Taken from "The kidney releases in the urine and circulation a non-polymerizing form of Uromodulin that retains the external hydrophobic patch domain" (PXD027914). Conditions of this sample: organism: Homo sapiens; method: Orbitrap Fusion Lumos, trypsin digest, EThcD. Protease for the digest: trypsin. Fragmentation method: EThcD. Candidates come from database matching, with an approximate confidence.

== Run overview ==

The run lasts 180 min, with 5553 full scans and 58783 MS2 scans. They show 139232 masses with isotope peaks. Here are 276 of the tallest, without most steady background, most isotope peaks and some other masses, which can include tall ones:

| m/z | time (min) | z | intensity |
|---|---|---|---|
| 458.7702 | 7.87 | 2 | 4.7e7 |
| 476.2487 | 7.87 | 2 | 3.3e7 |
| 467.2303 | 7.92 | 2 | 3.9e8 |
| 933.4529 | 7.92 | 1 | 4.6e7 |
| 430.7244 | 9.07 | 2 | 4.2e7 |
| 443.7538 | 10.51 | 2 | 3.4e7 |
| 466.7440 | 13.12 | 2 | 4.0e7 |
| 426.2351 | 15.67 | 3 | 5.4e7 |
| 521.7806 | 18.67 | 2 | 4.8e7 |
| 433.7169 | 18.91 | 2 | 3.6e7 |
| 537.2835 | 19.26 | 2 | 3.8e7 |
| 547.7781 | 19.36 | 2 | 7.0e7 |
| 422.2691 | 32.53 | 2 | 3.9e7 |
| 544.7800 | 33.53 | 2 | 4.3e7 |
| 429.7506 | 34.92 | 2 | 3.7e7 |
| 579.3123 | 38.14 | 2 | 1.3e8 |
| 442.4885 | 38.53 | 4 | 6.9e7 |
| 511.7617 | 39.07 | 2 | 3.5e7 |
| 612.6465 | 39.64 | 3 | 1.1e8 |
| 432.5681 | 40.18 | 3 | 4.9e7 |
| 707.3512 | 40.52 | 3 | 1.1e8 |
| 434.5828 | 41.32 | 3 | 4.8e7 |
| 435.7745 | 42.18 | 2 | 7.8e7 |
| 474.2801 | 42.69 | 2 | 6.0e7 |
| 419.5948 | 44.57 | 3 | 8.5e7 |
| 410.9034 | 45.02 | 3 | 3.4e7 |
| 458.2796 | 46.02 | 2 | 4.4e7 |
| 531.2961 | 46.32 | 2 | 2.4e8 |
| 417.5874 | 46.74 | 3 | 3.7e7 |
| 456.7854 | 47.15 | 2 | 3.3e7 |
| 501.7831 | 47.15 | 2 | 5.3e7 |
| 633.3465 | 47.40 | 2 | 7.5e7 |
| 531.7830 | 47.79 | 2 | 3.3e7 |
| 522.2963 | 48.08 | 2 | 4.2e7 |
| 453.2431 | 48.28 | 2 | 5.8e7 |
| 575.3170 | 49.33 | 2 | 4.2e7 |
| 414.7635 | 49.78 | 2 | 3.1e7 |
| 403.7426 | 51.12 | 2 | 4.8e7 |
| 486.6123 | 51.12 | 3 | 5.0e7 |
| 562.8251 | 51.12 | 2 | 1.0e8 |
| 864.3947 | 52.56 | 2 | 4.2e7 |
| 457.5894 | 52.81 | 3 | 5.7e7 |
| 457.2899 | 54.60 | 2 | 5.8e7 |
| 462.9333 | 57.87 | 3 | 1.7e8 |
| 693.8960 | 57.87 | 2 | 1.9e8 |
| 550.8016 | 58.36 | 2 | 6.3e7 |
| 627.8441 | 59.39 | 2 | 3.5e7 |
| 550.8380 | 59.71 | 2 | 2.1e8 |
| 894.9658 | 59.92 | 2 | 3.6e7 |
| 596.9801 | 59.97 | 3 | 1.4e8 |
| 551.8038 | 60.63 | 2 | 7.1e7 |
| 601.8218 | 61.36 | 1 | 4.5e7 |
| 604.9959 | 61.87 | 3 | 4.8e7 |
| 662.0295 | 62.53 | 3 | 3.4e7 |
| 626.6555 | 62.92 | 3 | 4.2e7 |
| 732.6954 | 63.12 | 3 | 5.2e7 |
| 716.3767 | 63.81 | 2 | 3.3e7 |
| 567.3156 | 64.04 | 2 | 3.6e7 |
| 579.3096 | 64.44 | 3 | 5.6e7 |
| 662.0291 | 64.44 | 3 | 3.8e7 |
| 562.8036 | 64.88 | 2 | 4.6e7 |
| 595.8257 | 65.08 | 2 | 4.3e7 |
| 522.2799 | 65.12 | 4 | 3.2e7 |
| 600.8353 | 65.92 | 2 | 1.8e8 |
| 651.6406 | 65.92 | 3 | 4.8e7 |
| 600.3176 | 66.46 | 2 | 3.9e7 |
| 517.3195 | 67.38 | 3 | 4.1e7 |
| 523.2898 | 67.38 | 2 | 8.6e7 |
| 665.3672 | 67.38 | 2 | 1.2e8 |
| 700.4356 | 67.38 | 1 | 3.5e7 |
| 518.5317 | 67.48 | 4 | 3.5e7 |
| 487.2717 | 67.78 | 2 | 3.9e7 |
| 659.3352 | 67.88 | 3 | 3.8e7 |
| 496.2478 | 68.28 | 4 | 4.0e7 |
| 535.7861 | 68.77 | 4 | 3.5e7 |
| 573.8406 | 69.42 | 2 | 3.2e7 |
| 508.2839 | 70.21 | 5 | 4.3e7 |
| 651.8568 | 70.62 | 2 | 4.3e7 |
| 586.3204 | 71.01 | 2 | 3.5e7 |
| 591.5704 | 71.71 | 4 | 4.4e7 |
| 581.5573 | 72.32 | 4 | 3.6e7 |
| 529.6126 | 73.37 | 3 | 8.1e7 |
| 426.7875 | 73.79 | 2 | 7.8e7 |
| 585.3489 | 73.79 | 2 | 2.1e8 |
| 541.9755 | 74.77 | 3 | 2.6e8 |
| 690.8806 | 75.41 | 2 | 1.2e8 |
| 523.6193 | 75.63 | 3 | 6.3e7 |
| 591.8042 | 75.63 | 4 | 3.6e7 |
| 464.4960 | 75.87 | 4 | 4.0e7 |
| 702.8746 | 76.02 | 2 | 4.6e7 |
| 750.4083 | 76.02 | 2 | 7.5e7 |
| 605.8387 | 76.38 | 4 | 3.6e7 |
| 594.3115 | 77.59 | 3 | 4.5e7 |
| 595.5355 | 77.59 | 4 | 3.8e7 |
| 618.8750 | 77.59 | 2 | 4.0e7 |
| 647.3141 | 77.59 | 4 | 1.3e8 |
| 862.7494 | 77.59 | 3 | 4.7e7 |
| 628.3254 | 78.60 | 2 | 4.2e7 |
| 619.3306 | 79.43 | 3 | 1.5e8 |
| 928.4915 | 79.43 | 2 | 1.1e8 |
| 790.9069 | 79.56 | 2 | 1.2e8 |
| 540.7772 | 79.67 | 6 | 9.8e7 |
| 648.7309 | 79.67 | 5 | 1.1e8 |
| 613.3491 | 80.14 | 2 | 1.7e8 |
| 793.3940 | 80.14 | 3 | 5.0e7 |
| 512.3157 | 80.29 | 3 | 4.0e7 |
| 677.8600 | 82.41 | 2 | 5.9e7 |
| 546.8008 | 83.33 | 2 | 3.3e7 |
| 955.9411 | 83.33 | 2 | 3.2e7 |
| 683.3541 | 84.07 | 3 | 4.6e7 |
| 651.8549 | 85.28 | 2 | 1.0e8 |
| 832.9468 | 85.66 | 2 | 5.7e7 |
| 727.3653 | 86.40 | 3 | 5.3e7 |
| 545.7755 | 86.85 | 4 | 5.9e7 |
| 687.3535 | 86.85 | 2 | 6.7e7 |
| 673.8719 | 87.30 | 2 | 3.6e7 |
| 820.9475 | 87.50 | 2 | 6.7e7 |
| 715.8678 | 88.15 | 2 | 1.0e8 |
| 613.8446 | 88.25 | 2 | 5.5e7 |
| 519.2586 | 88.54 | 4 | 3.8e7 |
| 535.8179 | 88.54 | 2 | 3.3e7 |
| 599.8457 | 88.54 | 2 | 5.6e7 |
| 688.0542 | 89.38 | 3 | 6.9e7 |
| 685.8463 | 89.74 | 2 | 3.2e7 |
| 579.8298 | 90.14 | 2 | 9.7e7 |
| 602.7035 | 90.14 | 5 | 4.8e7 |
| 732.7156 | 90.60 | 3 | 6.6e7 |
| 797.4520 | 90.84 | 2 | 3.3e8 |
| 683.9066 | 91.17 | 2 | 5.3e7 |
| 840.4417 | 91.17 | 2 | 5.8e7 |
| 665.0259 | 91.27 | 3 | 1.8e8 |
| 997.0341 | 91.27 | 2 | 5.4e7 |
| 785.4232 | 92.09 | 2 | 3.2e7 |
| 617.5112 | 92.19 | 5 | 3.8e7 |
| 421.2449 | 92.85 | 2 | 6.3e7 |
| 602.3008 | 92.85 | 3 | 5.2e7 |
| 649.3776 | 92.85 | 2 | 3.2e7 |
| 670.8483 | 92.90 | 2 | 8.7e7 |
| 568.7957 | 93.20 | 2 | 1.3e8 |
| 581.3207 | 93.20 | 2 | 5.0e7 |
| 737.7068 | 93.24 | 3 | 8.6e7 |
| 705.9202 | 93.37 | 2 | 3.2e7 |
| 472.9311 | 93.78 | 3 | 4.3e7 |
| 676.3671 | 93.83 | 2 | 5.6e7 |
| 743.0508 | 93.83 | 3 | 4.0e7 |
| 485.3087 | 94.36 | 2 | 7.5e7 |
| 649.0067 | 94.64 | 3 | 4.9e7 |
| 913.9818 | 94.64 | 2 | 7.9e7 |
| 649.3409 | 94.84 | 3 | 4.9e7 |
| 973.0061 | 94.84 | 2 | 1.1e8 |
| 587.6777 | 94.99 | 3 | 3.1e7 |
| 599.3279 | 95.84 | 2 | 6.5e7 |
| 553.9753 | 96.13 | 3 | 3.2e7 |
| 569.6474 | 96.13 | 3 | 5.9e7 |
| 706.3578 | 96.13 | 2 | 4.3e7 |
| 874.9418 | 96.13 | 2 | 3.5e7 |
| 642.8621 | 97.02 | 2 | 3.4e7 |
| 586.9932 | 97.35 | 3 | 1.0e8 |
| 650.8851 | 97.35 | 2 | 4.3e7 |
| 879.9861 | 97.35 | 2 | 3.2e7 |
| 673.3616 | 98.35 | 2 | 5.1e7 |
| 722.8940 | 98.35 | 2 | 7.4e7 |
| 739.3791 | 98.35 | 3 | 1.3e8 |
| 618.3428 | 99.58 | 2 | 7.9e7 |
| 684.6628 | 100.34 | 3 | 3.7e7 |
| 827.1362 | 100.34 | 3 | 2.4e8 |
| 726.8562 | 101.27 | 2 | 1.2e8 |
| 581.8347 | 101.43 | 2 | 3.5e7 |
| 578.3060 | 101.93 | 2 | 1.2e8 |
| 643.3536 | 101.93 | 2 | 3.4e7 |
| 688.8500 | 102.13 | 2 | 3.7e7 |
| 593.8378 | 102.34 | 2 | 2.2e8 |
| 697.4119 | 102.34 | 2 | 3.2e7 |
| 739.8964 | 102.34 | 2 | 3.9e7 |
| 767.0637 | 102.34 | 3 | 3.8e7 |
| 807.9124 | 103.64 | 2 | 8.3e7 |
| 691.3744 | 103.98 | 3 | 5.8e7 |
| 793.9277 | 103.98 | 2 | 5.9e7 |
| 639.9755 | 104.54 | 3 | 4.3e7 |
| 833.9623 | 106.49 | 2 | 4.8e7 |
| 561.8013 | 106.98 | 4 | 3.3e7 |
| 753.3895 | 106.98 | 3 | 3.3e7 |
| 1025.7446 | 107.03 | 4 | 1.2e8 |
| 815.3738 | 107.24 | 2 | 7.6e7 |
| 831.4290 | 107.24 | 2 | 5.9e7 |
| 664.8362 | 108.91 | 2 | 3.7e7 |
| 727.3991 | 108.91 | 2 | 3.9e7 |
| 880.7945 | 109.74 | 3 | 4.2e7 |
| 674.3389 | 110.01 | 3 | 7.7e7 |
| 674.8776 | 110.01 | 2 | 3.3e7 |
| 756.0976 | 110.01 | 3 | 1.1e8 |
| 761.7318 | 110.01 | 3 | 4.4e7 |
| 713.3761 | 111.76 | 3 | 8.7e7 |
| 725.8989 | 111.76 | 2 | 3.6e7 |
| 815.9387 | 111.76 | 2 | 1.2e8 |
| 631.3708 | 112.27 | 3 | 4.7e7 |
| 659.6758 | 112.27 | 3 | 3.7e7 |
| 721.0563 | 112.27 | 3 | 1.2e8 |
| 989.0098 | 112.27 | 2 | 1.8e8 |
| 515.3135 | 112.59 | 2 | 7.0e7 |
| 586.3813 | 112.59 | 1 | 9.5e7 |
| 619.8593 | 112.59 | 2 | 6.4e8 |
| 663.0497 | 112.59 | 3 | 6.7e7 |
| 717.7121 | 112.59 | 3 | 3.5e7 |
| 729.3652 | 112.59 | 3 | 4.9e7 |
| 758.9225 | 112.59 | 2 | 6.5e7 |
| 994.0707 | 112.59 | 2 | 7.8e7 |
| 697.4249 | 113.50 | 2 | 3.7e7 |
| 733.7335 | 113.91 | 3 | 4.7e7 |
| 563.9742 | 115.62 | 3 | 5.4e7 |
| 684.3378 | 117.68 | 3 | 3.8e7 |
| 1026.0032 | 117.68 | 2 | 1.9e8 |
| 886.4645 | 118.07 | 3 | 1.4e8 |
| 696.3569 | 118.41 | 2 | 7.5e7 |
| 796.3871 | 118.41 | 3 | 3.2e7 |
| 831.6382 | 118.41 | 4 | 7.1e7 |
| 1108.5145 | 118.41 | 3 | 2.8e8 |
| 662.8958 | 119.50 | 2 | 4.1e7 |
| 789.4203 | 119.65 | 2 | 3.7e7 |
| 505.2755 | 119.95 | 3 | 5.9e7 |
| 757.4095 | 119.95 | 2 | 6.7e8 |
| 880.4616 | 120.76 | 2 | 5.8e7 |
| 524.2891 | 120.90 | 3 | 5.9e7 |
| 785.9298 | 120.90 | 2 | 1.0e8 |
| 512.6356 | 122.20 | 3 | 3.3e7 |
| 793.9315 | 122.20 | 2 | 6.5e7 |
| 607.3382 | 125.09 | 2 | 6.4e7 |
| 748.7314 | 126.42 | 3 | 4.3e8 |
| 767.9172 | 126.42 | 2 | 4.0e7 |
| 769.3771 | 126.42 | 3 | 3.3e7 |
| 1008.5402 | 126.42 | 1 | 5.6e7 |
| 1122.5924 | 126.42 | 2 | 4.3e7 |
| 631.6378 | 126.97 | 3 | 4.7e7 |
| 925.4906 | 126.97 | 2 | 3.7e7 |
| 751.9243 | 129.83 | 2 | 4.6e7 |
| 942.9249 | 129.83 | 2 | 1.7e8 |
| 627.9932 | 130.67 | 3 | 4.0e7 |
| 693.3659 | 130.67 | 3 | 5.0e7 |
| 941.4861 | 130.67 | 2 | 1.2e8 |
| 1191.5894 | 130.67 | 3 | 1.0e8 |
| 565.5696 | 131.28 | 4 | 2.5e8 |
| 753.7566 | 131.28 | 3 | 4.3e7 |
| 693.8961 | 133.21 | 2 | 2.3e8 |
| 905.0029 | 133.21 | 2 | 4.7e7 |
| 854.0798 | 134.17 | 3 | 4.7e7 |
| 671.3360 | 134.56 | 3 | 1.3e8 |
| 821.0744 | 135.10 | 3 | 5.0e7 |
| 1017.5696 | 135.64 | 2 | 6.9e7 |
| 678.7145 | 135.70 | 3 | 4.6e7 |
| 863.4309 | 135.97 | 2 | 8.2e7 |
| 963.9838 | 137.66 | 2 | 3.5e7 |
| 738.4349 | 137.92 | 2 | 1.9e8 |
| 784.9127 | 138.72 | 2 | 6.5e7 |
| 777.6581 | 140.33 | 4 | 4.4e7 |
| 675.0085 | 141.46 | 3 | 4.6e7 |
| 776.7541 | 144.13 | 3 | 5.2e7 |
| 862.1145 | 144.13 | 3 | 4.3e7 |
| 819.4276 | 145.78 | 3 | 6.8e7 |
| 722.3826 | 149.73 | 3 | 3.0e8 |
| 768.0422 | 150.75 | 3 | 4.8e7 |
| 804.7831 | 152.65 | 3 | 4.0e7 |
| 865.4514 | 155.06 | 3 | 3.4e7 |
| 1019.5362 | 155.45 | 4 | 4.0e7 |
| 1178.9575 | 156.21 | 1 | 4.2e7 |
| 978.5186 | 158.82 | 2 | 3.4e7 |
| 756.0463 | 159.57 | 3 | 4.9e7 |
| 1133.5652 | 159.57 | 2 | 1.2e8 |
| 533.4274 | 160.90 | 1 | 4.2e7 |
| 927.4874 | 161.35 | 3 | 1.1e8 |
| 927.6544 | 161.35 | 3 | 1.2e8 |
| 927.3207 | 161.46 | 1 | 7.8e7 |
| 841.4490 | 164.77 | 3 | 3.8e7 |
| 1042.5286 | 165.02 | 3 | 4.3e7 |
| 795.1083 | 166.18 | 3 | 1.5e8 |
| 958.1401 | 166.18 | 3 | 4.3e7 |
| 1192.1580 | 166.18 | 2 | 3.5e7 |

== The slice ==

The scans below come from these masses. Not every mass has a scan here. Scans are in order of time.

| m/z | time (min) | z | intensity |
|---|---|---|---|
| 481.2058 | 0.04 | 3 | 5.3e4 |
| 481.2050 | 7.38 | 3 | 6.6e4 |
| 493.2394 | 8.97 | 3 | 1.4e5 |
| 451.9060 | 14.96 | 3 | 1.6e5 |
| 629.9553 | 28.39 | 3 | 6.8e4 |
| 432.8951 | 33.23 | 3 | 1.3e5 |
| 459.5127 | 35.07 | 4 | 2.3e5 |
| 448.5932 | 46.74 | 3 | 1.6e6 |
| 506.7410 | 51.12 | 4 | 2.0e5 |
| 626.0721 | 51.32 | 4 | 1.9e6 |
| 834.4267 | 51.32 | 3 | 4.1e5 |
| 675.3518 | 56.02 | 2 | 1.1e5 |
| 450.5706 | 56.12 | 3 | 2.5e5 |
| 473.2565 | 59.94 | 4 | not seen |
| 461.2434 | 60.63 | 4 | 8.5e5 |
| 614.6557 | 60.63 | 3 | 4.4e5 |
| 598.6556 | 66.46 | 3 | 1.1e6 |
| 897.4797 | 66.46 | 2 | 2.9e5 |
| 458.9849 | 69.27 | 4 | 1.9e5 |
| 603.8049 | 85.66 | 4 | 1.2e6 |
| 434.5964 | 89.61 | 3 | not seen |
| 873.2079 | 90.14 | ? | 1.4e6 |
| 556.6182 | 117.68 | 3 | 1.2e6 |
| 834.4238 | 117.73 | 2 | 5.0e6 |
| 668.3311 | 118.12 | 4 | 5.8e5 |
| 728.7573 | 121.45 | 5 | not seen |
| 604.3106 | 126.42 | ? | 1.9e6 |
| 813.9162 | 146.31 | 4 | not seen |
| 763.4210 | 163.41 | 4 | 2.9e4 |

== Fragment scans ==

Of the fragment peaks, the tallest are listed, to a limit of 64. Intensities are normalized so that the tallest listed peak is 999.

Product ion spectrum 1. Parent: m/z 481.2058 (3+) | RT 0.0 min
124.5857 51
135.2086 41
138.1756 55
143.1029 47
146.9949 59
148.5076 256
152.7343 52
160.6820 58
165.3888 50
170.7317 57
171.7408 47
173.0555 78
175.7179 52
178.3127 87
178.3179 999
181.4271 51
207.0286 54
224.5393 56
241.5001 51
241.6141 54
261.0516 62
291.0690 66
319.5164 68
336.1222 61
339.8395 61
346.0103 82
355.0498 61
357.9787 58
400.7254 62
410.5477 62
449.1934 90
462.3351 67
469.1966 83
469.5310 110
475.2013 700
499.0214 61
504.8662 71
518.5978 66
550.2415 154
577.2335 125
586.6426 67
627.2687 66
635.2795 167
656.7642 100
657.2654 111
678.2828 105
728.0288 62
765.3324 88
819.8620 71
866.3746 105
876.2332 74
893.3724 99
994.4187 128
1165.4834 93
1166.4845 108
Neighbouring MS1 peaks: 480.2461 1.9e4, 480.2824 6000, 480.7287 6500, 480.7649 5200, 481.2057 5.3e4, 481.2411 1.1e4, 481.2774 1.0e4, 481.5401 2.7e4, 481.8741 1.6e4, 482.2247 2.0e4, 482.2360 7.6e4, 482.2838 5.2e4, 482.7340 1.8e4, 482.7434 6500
Peptide: GDSYHTTGGTNGM[+15.9949]K (high)
Interpreted peaks: y12(2+) 635.28; z4 449.19; z5 550.24; z8 765.33; z9 866.37; z12(2+) 627.27; b2 173.06; c5 577.23; c6 678.28; c9 893.37; c10 994.42; c12 1165.48; c13(2+) 656.76; precursor-H2O(3+) 475.20; c13(2+)+i 657.27; c12+i 1166.48

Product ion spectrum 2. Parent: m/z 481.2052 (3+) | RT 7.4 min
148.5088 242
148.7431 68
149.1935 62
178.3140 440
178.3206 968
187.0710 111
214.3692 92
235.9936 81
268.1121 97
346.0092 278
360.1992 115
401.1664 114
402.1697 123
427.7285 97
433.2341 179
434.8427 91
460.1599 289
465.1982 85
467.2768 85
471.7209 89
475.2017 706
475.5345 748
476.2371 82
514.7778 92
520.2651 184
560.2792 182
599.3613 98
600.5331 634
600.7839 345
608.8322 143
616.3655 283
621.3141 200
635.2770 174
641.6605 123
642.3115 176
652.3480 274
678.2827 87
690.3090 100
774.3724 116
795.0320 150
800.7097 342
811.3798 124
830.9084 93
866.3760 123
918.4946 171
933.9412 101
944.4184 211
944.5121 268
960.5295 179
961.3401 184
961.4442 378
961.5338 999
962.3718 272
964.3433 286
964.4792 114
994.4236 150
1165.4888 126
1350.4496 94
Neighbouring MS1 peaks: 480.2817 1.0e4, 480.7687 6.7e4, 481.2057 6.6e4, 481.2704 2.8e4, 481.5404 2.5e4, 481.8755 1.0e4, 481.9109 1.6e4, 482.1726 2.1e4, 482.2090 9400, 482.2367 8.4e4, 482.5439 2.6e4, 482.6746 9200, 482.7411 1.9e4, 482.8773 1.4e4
The same precursor as scan 1, but 7 min later. Recurring here: that scan's c6, c10, c12, y12(2+) and z9.
Peptide: GDSYHTTGGTNGM[+15.9949]K (fairly high)
Interpreted peaks: y12(2+) 635.28; z9 866.38; c6 678.28; c10 994.42; c12 1165.49; b8-H2O(2+) 401.17; precursor-H2O(3+) 475.20; precursor-NH3(3+) 475.53

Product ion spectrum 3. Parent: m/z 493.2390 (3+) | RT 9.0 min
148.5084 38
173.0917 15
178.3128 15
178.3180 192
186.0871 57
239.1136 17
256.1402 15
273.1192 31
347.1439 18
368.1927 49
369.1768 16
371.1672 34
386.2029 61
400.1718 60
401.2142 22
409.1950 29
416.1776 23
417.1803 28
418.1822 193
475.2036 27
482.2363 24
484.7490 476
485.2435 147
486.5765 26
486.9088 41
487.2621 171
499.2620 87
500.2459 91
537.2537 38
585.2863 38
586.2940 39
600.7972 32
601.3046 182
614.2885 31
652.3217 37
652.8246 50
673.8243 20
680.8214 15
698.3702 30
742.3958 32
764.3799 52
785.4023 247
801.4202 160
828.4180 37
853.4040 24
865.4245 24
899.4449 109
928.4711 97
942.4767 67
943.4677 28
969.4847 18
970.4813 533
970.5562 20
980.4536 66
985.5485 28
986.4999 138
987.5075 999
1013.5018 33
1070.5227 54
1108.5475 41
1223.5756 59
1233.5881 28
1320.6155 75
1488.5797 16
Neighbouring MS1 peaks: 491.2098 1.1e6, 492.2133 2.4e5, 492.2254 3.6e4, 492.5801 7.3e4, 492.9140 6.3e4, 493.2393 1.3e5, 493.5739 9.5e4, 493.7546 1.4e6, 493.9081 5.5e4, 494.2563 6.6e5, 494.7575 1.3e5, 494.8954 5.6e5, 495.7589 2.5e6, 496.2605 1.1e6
Peptide: THDKDTLNAGYSR (high)
Interpreted peaks: z3 409.20; z5 537.25; z7 764.38; z8 865.42; z9 980.45; z10 1108.55; z11 1223.58; z12(2+) 680.82; b2 239.11; b4 482.24; c2 256.14; c3 371.17; c3(2+) 186.09; c4 499.26; c5 614.29; c7 828.42; c9 1013.50; c10 1070.52; c11 1233.59; c12 1320.62
Further peaks fit a co-eluting peptide: ANSINPGGTR [z=2] - b3 273.12; b4 386.20; y5 487.26; b5 500.25; y6 601.30; y8 801.42

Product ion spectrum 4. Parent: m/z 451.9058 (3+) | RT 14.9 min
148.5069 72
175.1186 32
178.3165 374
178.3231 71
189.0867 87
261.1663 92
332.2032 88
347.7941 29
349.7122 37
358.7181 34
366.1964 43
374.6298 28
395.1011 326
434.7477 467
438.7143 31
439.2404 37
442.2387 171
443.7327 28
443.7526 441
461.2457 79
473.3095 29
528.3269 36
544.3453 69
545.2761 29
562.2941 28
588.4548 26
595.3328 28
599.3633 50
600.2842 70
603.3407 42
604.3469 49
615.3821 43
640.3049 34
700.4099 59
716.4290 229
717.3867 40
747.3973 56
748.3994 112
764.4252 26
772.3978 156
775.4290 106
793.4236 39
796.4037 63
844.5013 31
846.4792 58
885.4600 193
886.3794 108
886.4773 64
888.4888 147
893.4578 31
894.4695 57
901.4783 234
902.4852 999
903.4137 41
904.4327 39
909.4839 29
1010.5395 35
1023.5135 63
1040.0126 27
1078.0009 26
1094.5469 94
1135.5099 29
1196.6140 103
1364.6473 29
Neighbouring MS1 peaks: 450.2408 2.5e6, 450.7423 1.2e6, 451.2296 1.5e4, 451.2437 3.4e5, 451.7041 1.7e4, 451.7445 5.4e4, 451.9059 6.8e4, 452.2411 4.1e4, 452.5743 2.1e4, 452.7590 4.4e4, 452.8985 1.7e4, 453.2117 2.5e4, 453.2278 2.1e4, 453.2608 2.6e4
Peptide: RSAETHPLTWR (fairly high)
Interpreted peaks: y1 175.12; z6 793.42; z7 894.47; z8 1023.51; z9 1094.55; c2 261.17; c3 332.20; c4 461.25; c5 562.29; c7 796.40; c8 909.48; c9 1010.54; c10 1196.61; y7-NH3 893.46

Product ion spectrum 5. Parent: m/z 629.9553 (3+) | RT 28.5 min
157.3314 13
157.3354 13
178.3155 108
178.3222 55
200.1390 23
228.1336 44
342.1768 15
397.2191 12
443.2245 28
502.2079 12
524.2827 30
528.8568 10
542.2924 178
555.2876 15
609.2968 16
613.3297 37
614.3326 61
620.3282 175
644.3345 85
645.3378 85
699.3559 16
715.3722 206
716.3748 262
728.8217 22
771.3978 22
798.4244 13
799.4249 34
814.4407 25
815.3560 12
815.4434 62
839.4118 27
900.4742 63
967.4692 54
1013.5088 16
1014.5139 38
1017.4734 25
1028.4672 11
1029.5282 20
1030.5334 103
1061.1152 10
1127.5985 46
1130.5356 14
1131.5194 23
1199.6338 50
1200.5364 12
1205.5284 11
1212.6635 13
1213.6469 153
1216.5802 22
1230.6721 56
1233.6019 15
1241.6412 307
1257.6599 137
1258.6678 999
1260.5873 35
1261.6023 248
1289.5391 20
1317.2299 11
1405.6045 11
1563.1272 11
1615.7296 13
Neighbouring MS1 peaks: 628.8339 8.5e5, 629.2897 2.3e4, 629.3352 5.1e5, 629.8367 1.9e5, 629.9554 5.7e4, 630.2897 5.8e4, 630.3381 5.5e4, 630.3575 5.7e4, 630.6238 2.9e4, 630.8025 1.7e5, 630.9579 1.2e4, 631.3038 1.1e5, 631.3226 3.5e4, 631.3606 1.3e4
Peptide: IEHSAEQTDC[+57.0215]TLAAADR (fairly high)
Interpreted peaks: z11 1205.53; z13 1405.60; z15(2+) 815.36; b13(2+) 728.82; c3 397.22; c5 555.29; c9 1028.47; c11 1289.54; c15 1615.73
Further peaks fit a co-eluting peptide: NINTVAPAETAR [z=2] - b2 228.13; b3 342.18; b4 443.22; b5 542.29; b6 613.33; y6 644.33; y7 715.37; y8 814.44; y10 1029.53

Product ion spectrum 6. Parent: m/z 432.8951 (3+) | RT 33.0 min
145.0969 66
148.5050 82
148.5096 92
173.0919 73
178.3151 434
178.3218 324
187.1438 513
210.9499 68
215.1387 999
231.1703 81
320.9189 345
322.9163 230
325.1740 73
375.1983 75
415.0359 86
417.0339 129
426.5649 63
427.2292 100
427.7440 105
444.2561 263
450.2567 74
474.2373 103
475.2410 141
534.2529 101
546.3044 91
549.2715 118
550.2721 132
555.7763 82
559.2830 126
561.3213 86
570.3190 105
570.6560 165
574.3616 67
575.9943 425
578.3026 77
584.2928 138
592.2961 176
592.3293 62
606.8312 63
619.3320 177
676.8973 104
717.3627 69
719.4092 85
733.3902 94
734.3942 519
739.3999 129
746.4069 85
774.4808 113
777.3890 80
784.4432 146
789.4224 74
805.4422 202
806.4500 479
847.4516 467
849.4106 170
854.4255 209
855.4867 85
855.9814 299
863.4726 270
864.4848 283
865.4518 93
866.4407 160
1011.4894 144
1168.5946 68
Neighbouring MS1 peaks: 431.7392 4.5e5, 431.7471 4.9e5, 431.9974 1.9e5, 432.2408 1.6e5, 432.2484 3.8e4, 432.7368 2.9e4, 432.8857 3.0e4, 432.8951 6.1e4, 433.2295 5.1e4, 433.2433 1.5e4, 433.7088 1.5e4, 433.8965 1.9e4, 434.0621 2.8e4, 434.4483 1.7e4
Peptide: IGQQDFAAYRK (fairly high)
Interpreted peaks: y10(2+) 592.30; z3 450.26; z5 592.33; z6 739.40; z7 854.43; z9(2+) 555.78; b4 427.23; c4 444.26; c5 559.28; c7 777.39; c9 1011.49; c10(2+) 584.29

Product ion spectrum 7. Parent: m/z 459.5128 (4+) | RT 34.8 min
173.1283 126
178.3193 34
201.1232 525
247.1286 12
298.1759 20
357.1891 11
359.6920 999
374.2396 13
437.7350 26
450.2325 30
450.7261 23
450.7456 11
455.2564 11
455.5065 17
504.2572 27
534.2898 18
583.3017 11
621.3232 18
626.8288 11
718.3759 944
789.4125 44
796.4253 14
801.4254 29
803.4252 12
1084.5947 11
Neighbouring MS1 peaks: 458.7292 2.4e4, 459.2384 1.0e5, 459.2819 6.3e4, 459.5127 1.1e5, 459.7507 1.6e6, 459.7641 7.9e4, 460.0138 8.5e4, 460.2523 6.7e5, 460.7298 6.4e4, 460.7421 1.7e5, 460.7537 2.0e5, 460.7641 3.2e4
Peptide: VKELIANPSDKPAPEVK (fairly high)
Interpreted peaks: y12(2+) 626.83; z11(2+) 583.30; z15(2+) 796.43; b10(2+) 534.29; b13(3+) 455.26; c3 374.24; c10 1084.59

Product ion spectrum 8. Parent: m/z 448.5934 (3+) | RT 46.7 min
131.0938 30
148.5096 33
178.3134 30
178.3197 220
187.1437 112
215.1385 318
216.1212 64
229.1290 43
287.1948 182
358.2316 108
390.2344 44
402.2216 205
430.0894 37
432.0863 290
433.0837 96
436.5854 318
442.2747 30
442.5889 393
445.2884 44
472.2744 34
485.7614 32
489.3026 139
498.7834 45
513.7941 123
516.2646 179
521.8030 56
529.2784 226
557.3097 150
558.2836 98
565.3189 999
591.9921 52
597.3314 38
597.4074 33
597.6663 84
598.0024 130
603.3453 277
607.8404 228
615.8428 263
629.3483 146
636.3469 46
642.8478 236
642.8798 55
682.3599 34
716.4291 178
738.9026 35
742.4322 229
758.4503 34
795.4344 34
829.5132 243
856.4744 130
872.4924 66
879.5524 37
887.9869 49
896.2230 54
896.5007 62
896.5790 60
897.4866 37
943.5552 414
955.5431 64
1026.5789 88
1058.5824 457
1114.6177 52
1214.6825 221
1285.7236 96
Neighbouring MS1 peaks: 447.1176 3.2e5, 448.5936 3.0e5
Peptide: LTSAVNLLNDRK (high)
Interpreted peaks: y6 758.45; y7 872.49; y9(2+) 521.80; y10(2+) 565.32; y11(2+) 615.84; z1 131.09; z2 287.19; z3 402.22; z4 516.26; z5 629.35; z6 742.43; z7 856.47; z8 955.54; z9 1026.58; z9(2+) 513.79; z10(2+) 557.31; b2 215.14; b5 472.27; c4 390.23; c5 489.30; c6 603.35; c7 716.43; c8 829.51; c9 943.56; c10 1058.58; c11 1214.68; c11(2+) 607.84; z10+H 1114.62; a2 187.14; precursor-H2O(3+) 442.59

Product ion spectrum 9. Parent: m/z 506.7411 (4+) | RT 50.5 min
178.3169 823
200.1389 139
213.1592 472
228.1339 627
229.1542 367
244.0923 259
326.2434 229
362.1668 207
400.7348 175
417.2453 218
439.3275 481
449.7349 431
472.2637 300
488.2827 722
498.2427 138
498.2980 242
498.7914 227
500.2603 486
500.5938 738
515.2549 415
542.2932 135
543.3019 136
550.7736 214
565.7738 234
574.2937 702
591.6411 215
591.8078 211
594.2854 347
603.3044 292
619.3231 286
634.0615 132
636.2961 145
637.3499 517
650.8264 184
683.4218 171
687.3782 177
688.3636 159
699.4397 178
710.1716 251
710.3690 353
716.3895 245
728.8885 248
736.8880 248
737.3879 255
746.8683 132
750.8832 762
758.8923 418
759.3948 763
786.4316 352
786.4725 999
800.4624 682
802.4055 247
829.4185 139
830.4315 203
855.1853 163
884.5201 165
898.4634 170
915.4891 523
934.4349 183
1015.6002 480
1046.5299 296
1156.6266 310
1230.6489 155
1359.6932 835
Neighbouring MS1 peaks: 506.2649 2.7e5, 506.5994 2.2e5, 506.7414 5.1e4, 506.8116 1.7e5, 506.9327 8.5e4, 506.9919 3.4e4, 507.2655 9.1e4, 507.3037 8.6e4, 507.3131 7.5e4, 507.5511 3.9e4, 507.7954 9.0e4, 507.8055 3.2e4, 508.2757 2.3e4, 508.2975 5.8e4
Peptide: THQNQDLGPFISHEMNR (fairly high)
Interpreted peaks: y9(2+) 565.77; y10(2+) 594.29; y11(2+) 650.83; z16(3+) 636.30; c4 498.24; c13(2+) 746.87
Further peaks fit a co-eluting peptide: DQTKPTNLMAIER [z=3] - b2 244.09; y3 417.25; y4 488.28; y5 619.32; b8 898.46

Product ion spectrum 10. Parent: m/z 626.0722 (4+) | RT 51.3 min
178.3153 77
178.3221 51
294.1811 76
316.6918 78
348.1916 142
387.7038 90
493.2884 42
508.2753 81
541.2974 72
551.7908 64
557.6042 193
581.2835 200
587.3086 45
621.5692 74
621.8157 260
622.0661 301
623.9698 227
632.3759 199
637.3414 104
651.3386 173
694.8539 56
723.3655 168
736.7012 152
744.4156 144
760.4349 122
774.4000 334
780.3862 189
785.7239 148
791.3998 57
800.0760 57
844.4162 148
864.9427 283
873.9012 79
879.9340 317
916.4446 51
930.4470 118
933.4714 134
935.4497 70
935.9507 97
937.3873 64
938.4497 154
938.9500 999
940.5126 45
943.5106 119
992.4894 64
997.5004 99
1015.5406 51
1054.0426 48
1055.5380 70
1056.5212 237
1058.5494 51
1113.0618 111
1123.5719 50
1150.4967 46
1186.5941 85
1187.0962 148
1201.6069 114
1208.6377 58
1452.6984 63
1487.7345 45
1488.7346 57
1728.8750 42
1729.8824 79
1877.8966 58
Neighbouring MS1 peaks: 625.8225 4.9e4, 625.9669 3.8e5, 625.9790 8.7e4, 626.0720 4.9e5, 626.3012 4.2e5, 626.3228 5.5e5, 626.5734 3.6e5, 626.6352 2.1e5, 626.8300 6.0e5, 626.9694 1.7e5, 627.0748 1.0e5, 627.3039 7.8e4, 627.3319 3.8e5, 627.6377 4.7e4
Peptide: SHPGIQHLAGSAQSGNQAQPQLFK (high)
Interpreted peaks: y2 294.18; y5 632.38; y5(2+) 316.69; y6 760.43; z6 744.42; z8 943.51; z11 1201.61; z14 1487.73; z17 1728.88; z17(2+) 864.94; z18(2+) 933.47; z19(2+) 997.50; z20(2+) 1054.04; z23(3+) 800.08; b17(3+) 557.60; b18(3+) 581.28; b19(2+) 935.45; b19(3+) 623.97; b22(3+) 736.70; b23(3+) 785.72; c6 637.34; c7 774.40; c7(2+) 387.70; c10 1015.54; c10(2+) 508.28; c11(2+) 551.79; c12(2+) 587.31; c13(2+) 651.34; c14(2+) 694.85; c15(2+) 723.37; c16(2+) 780.39; c17(2+) 844.42; c18(2+) 879.93; c20(2+) 992.49; c21(2+) 1056.52; c22(2+) 1113.06; c23(2+) 1186.59; c23(3+) 791.40; z14+H 1488.73; z17+H 1729.88; precursor-H2O(4+) 621.57; precursor-NH3(4+) 621.82; precursor-NH3(4+)+i 622.07; b19(2+)+i 935.95; c23(2+)+i 1187.10

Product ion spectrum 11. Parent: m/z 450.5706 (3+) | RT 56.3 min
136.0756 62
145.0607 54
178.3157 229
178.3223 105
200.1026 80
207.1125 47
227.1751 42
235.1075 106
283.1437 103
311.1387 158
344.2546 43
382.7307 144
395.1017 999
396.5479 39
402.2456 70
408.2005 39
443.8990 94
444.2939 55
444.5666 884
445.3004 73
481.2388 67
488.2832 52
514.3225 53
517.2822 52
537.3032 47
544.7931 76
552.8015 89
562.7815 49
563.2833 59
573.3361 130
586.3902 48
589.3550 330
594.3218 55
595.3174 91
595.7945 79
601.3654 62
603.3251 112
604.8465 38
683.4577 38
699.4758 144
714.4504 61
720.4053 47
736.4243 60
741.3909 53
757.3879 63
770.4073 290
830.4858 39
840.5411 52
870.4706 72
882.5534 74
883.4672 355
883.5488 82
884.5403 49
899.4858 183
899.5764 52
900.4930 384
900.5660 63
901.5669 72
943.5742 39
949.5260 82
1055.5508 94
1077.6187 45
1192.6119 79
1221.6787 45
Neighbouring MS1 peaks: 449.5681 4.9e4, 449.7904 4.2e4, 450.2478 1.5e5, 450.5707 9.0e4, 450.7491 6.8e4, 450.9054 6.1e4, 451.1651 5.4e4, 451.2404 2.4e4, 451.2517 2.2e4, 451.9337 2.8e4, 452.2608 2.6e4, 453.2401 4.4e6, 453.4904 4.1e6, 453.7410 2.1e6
Peptide: SGTAYLFLANHR (high)
Interpreted peaks: y8(2+) 517.28; y9(2+) 552.80; y10(2+) 603.33; z4 481.24; z5 594.32; z6 741.39; z9(2+) 544.79; z10(2+) 595.32; b2 145.06; c7 757.39; c8 870.47; c10 1055.55; c11 1192.61; precursor-H2O(3+) 444.57; YLFL internal 537.30; Imm-Y 136.08

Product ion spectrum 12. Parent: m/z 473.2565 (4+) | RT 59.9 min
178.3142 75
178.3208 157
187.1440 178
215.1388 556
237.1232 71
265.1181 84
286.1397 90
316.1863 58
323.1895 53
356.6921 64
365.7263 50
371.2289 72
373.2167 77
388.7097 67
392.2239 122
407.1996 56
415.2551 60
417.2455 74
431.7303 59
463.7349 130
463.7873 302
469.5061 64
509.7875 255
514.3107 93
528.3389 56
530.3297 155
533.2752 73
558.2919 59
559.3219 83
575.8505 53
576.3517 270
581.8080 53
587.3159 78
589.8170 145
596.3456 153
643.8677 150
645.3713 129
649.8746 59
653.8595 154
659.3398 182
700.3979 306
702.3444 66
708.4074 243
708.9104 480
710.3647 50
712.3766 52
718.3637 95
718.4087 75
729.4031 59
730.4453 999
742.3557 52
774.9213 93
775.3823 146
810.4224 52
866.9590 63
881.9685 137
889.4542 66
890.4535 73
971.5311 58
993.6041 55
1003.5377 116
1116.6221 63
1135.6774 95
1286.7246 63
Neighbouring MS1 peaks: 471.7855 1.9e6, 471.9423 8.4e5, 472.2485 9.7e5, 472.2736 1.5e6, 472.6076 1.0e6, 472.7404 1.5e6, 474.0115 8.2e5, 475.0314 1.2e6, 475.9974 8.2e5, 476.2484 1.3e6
Peptide: HGIGTFVLEQHTQPGLR (fairly high)
Interpreted peaks: y9(2+) 533.28; y10(2+) 589.82; z10(2+) 581.81; b7 712.38; b7(2+) 356.69; c7 729.40; c9 971.53; c15(2+) 810.42; c16(2+) 866.96
Further peaks fit a co-eluting peptide: TITVLIER [z=2] - b2 215.14; b3 316.19; b4 415.26; y3 417.25; b5 528.34; y4 530.33; y6 730.45

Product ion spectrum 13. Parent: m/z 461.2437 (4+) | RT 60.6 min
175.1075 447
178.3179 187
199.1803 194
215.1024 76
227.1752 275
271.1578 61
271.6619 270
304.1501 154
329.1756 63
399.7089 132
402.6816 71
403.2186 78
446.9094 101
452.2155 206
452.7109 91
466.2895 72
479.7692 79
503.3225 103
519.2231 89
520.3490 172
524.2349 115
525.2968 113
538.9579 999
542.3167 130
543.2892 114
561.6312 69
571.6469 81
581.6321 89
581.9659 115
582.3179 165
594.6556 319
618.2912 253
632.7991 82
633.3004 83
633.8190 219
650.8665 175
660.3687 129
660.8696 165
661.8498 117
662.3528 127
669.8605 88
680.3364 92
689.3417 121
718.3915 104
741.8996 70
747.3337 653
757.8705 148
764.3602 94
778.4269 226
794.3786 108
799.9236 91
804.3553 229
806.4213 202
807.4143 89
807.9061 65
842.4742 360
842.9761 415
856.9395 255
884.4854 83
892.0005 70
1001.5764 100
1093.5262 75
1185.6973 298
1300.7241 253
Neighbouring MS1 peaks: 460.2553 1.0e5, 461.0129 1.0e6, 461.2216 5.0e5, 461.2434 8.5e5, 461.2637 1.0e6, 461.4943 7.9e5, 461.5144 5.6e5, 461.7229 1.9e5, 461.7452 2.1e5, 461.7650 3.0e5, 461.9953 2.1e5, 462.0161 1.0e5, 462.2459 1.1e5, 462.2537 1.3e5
Peptide: VDEYRNALDNGLHVVK (high)
Interpreted peaks: y14(3+) 543.29; y15(3+) 581.63; z4 466.29; z10(2+) 525.30; z11(2+) 582.32; z12(2+) 660.37; z13(2+) 741.90; z14(2+) 806.42; b2 215.10; c4 524.23; c5 680.34; c6 794.38; c9 1093.53; c11(2+) 632.80; c12(2+) 689.34; c13(2+) 757.87; c15(2+) 856.94; y15(3+)+i 581.97; c11(2+)+i 633.30; z12(2+)+i 660.87

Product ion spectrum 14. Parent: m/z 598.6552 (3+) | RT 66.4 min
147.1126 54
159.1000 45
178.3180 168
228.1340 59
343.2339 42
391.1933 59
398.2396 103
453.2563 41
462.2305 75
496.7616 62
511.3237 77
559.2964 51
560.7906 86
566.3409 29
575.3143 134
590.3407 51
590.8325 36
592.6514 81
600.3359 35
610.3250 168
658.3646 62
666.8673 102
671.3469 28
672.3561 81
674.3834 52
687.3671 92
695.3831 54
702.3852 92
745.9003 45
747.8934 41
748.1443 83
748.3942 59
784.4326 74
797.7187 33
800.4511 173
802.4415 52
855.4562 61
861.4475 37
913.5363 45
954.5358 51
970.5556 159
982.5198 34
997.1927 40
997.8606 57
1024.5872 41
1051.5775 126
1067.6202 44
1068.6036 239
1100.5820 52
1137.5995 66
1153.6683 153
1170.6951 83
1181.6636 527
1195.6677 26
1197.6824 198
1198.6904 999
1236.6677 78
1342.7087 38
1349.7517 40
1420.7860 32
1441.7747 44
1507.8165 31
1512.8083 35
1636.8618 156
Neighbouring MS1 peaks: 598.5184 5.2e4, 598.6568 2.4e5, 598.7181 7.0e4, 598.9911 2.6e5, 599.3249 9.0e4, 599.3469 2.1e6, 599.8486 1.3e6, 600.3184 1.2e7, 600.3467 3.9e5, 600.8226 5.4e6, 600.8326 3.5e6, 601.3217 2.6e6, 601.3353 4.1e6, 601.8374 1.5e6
Peptide: HQAVLESGGLQVIASER (high)
Interpreted peaks: y3 391.19; y4 462.23; y5 575.31; y6 674.38; y7 802.44; z1 159.10; z5 559.30; z6 658.36; z11 1100.58; z13 1342.71; z14 1441.77; z15 1512.81; b10(2+) 496.76; b11(2+) 560.79; b12(2+) 610.33; b13(2+) 666.87; b14(2+) 702.39; b15(2+) 745.90; c4 453.26; c5 566.34; c6 695.38; c11 1137.60; c12 1236.67; c13 1349.75; c14 1420.79; c15 1507.82; c16 1636.86; y7-H2O 784.43; y9-H2O 954.54; y13-NH3(2+) 671.35; precursor-H2O(3+) 592.65
Further peaks fit a co-eluting peptide: NLGLLSEQPVK [z=2] - y1 147.11; b2 228.13; y3 343.23; b4 398.24; b5 511.32; y5 600.34; y6 687.37; y7 800.45; b8 855.46; y8 913.54; y9 970.56; b10 1051.58

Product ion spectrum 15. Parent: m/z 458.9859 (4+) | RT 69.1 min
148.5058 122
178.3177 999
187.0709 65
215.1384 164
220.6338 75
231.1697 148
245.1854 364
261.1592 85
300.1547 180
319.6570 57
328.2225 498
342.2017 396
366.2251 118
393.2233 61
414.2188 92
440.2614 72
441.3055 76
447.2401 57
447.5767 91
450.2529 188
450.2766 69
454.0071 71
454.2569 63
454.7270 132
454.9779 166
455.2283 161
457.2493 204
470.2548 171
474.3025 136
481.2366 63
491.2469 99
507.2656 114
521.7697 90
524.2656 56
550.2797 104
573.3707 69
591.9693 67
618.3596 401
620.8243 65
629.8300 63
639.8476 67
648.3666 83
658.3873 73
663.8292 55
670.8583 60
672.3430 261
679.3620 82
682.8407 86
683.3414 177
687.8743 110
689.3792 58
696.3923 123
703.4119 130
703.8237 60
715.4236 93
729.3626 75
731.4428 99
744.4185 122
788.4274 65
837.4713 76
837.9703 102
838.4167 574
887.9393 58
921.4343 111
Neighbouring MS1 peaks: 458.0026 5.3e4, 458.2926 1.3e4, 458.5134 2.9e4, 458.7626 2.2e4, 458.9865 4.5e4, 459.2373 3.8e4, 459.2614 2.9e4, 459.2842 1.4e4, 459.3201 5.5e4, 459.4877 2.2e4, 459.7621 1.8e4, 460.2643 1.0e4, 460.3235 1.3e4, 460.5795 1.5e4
Peptide: IMAHLSKDEGLMNAFR (high)
Interpreted peaks: y3 393.22; y4 507.27; y5(2+) 319.66; z4 491.25; z8 921.43; z12(2+) 682.84; b12(2+) 663.83; c4 470.25; c8(2+) 457.25; c9(2+) 521.77; c10(2+) 550.28; c12(2+) 672.34; c13(2+) 729.36; c15(2+) 838.42; precursor-NH3(4+) 454.73; EGL internal 300.15; precursor-NH3(4+)+i 454.98; precursor-NH3(4+)+2i 455.23

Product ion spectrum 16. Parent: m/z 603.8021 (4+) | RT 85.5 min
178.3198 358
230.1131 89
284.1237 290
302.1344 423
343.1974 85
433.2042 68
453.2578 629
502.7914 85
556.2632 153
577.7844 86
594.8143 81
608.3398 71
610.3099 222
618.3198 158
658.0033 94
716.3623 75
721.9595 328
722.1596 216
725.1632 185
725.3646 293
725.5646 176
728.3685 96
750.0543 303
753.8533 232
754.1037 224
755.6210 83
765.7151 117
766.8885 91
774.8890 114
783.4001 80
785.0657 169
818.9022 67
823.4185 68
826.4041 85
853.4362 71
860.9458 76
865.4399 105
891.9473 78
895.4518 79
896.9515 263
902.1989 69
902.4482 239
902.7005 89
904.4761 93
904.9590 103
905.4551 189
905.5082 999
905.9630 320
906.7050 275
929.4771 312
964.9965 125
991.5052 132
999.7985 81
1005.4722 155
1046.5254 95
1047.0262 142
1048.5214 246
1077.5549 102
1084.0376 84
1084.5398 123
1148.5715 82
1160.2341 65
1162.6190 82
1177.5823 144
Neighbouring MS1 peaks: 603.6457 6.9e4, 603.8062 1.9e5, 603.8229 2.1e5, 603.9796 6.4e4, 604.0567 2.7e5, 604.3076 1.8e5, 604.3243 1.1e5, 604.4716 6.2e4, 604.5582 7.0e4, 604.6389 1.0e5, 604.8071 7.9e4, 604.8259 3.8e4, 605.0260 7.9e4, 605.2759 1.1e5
Peptide: TQADYIGVTVEGPFKPHAYRY (fairly high)
Interpreted peaks: y10(2+) 618.32; y15(2+) 860.95; y19(3+) 728.37; z4 556.26; z10(2+) 610.31; z13(2+) 774.89; z19(2+) 1084.04; z20(3+) 765.72; b2 230.11; b10 1048.52; b11 1177.58; c4 433.20; c8 865.44; c17(2+) 929.48; c18(2+) 965.00; c19(2+) 1046.53; c20(3+) 750.05; b3-NH3 284.12; c19(2+)+i 1047.03; z19(2+)+i 1084.54

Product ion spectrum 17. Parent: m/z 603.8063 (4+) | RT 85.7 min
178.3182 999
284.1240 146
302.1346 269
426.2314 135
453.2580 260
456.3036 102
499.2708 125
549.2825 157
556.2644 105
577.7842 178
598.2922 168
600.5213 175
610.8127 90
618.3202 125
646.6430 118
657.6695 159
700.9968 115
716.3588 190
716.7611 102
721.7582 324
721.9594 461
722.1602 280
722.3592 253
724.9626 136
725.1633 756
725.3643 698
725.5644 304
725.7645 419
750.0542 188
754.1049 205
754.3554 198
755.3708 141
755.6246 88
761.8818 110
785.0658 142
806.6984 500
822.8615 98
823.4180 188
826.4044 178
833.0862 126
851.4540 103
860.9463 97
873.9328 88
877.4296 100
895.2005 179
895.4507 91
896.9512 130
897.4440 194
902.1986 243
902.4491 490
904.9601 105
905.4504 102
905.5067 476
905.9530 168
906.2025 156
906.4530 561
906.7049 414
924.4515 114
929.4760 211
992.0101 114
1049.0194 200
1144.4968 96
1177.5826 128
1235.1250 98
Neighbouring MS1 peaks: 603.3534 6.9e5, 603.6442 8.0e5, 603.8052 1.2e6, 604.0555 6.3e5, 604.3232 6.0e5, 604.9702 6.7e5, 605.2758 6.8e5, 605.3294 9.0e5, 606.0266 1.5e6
The same precursor as scan 16 and at about the same time. The peaks in common include that scan's b11, c17(2+), c20(3+), y10(2+), y15(2+) and z4.
Peptide: TQADYIGVTVEGPFKPHAYRY (low)
Interpreted peaks: y10(2+) 618.32; y15(2+) 860.95; z4 556.26; b11 1177.58; c17(2+) 929.48; c20(3+) 750.05; y14-H2O(2+) 823.42; b3-NH3 284.12

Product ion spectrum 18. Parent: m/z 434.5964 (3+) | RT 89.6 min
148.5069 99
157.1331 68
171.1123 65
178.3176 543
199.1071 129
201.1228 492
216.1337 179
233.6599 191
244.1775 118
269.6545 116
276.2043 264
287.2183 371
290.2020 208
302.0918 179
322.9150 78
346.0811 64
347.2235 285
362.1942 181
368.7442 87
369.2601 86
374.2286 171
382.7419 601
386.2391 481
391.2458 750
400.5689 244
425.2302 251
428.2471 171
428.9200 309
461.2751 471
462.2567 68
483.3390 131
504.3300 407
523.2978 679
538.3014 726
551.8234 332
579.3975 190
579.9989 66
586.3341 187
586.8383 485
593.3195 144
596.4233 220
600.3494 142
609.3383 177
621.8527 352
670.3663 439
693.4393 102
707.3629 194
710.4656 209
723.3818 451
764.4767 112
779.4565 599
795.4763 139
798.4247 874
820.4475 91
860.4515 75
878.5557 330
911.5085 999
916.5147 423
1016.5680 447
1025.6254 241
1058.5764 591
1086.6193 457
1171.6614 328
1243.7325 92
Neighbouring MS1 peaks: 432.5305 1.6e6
Peptide: LRVPLNAPFFK (high)
Interpreted peaks: y4 538.30; y4(2+) 269.65; y5 609.34; y6 723.38; y6(2+) 362.19; z3 425.23; z5 593.32; z6 707.36; z7 820.45; z9 1016.57; z10(2+) 586.84; b3 369.26; b4(2+) 233.66; b5 579.40; b5(2+) 290.20; b6 693.44; b6(2+) 347.22; b7 764.48; b7(2+) 382.74; c2 287.22; c4 483.34; c5 596.42; c6 710.47; c8 878.56; c9 1025.63; y10-NH3 1171.66; y10-NH3(2+) 586.33; b7-NH3(2+) 374.23; precursor-NH3(3+) 428.92

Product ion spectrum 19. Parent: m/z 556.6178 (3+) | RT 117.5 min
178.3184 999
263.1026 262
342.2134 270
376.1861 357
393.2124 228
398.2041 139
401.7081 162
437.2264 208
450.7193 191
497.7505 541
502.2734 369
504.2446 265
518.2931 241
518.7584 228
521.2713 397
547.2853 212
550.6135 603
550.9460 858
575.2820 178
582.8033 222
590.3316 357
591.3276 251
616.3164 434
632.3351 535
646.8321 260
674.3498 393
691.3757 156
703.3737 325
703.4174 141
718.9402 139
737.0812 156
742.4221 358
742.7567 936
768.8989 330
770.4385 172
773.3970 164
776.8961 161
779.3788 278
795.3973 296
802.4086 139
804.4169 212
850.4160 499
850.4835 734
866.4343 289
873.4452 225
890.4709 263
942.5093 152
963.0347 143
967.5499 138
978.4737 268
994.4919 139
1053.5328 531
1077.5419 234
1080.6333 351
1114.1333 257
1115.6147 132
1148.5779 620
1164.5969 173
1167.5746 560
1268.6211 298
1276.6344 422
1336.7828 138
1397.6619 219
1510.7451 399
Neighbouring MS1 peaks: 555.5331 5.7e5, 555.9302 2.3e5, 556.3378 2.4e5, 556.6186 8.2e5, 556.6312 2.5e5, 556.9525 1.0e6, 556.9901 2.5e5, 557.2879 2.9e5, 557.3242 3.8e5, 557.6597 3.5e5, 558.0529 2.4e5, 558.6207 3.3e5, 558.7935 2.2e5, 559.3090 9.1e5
Peptide: DFIQAVQAYNTEIR (high)
Interpreted peaks: y4 518.29; y5 632.34; y6 795.40; y6(2+) 398.20; y7 866.43; y8 994.49; y8(2+) 497.75; y9(2+) 547.29; y10 1164.60; y10(2+) 582.80; y11(2+) 646.83; y12(2+) 703.37; z4 502.27; z5 616.32; z6 779.38; z7 850.42; z8 978.47; z9 1077.54; z10 1148.58; z11 1276.63; z13(2+) 768.90; b2 263.10; b3 376.19; b4 504.24; b5 575.28; b6 674.35; b7 802.41; b8 873.45; c3 393.21; c4 521.27; c6 691.38; c8 890.47; c9 1053.53; c10 1167.57; c11 1268.62; c12 1397.66; c13 1510.75; precursor-H2O(3+) 550.61; precursor-NH3(3+) 550.95

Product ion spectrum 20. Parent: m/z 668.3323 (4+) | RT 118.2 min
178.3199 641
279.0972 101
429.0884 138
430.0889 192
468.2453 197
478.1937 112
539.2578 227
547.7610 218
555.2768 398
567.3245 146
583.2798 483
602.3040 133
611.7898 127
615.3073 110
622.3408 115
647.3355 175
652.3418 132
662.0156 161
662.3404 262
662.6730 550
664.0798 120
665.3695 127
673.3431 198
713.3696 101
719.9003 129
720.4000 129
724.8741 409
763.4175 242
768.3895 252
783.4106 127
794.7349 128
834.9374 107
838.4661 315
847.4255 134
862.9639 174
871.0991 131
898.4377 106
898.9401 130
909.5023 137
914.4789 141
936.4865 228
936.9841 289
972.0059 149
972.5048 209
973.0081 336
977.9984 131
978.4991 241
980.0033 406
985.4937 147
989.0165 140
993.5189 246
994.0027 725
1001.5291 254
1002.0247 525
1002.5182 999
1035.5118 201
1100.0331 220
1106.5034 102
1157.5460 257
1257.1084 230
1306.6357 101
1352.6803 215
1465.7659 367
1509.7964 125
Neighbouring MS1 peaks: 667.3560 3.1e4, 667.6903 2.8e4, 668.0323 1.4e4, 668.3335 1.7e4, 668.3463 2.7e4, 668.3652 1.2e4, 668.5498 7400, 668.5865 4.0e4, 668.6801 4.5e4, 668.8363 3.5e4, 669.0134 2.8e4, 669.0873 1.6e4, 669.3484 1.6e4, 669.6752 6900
Peptide: unidentified

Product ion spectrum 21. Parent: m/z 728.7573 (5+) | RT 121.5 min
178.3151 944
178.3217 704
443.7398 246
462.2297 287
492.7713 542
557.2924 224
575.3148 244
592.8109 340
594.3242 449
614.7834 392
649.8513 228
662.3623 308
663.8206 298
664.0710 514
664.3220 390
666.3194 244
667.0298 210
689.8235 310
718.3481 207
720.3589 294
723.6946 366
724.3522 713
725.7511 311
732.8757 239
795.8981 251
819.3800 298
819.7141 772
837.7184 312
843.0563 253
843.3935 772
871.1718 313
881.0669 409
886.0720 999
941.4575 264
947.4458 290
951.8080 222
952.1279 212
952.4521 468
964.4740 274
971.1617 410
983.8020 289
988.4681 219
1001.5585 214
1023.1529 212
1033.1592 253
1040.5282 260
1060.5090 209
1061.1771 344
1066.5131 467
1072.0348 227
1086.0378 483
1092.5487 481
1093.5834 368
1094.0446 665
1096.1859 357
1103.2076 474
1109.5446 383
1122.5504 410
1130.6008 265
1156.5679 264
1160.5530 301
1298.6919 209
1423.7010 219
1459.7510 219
Peptide: SGDGKLVEVVEAPDHPWFVAC[+57.0215]QFHPEFTSTPR (fairly high)
Interpreted peaks: y20(3+) 819.38; y21(3+) 843.06; y22(3+) 886.07; z21(3+) 837.72; z27(3+) 1060.51; z28(3+) 1103.21; z30(3+) 1160.55; b10(2+) 492.77; b11(2+) 557.29; b12(2+) 592.81; c5 462.23; c6 575.31; c10 1001.56; c11 1130.60; c13 1298.69; c13(2+) 649.85; c19(2+) 1040.53; c26(3+) 983.80; c28(3+) 1066.51; y20(3+)+i 819.71

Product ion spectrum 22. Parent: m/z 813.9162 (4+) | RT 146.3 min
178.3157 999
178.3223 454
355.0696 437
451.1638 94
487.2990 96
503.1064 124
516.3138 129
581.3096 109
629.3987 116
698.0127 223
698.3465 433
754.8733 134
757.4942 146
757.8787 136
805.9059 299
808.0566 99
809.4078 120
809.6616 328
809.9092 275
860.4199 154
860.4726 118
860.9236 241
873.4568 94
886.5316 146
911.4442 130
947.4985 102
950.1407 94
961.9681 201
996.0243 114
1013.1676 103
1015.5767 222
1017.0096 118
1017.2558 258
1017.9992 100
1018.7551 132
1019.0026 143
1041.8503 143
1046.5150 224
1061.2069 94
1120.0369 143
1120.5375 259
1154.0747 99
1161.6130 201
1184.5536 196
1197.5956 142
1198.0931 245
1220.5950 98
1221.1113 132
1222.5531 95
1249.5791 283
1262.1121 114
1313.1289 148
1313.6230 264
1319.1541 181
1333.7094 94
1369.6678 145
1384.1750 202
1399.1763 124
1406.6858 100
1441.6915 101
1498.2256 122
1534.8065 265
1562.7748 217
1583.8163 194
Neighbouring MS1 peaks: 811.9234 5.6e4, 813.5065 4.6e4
Peptide: LSQIGLKEEYPGTTNPFPWMSEIMDLKK (high)
Interpreted peaks: y18(2+) 1046.52; y18(3+) 698.01; z4 487.30; z7 860.47; z8 947.50; z12(2+) 754.87; z14(2+) 860.42; z19(2+) 1120.04; z20(2+) 1184.55; z22(2+) 1313.13; z23(2+) 1369.67; b10 1161.61; b10(2+) 581.31; c5 516.31; c6 629.40; c7 757.49; c8 886.53; c9 1015.58; c14 1534.81; c16(2+) 873.46; c20(2+) 1154.07; c21(2+) 1197.60; c22(2+) 1262.11; c24(2+) 1384.18; c25(2+) 1441.69; c26(2+) 1498.23; c27(3+) 1041.85; precursor-H2O(4+) 809.41; precursor-NH3(4+) 809.66; y18(3+)+i 698.35; precursor-NH3(4+)+i 809.91; z14(2+)+i 860.92; z19(2+)+i 1120.54; c21(2+)+i 1198.09; z22(2+)+i 1313.62

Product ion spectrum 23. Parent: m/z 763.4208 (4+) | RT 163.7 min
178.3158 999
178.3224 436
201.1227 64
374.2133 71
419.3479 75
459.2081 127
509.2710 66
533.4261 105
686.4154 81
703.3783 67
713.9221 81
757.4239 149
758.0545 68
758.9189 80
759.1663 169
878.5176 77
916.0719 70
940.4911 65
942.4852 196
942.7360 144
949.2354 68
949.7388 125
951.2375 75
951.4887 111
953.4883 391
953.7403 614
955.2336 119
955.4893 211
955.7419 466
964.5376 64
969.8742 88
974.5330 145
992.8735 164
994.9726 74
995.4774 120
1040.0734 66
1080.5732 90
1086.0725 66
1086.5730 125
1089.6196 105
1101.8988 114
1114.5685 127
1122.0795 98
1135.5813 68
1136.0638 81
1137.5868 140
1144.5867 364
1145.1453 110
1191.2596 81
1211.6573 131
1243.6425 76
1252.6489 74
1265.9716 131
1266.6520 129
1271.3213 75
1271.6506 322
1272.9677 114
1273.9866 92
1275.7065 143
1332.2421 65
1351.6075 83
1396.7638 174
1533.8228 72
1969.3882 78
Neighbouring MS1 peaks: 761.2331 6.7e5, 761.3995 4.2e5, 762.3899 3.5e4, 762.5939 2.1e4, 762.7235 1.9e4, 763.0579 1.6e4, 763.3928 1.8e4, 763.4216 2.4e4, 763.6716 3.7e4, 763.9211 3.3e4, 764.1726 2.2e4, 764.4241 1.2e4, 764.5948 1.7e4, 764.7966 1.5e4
Peptide: EGVQC[+57.0215]LIGNGVVVAPDALLREITKLEEK (fairly high)
Interpreted peaks: y6(2+) 374.21; y11(2+) 686.42; y27(3+) 974.53; z12(2+) 713.92; z20(2+) 1089.62; c11 1144.59; c12 1243.64; c20(2+) 1040.07; c23(2+) 1211.66; c24(2+) 1275.71; c25(2+) 1332.24; c26(2+) 1396.76; precursor-H2O(4+) 758.92; precursor-NH3(4+) 759.17

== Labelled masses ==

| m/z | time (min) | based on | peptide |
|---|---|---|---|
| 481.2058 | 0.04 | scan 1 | GDSYHTTGGTNGM[+15.9949]K |
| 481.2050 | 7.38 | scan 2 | GDSYHTTGGTNGM[+15.9949]K |
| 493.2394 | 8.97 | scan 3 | THDKDTLNAGYSR |
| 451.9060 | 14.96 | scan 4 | RSAETHPLTWR |
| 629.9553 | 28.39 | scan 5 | IEHSAEQTDC[+57.0215]TLAAADR |
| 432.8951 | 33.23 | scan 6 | IGQQDFAAYRK |
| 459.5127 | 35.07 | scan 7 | VKELIANPSDKPAPEVK |
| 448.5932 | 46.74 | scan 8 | LTSAVNLLNDRK |
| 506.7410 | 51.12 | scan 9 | THQNQDLGPFISHEMNR |
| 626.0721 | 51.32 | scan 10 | SHPGIQHLAGSAQSGNQAQPQLFK |
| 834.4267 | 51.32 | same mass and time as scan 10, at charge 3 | SHPGIQHLAGSAQSGNQAQPQLFK |
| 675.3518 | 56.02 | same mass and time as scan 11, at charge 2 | SGTAYLFLANHR |
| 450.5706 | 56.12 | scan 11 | SGTAYLFLANHR |
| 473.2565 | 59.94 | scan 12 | HGIGTFVLEQHTQPGLR |
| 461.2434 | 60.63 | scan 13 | VDEYRNALDNGLHVVK |
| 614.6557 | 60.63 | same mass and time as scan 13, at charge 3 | VDEYRNALDNGLHVVK |
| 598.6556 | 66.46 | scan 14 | HQAVLESGGLQVIASER |
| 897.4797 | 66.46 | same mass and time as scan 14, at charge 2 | HQAVLESGGLQVIASER |
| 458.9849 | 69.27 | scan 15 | IMAHLSKDEGLMNAFR |
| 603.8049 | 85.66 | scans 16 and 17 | TQADYIGVTVEGPFKPHAYRY |
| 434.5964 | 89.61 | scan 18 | LRVPLNAPFFK |
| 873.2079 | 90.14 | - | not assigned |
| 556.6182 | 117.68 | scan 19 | DFIQAVQAYNTEIR |
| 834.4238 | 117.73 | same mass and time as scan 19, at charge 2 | DFIQAVQAYNTEIR |
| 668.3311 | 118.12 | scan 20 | not assigned |
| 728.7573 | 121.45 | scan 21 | SGDGKLVEVVEAPDHPWFVAC[+57.0215]QFHPEFTSTPR |
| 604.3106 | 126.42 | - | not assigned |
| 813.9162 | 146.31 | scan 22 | LSQIGLKEEYPGTTNPFPWMSEIMDLKK |
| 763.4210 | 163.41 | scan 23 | EGVQC[+57.0215]LIGNGVVVAPDALLREITKLEEK |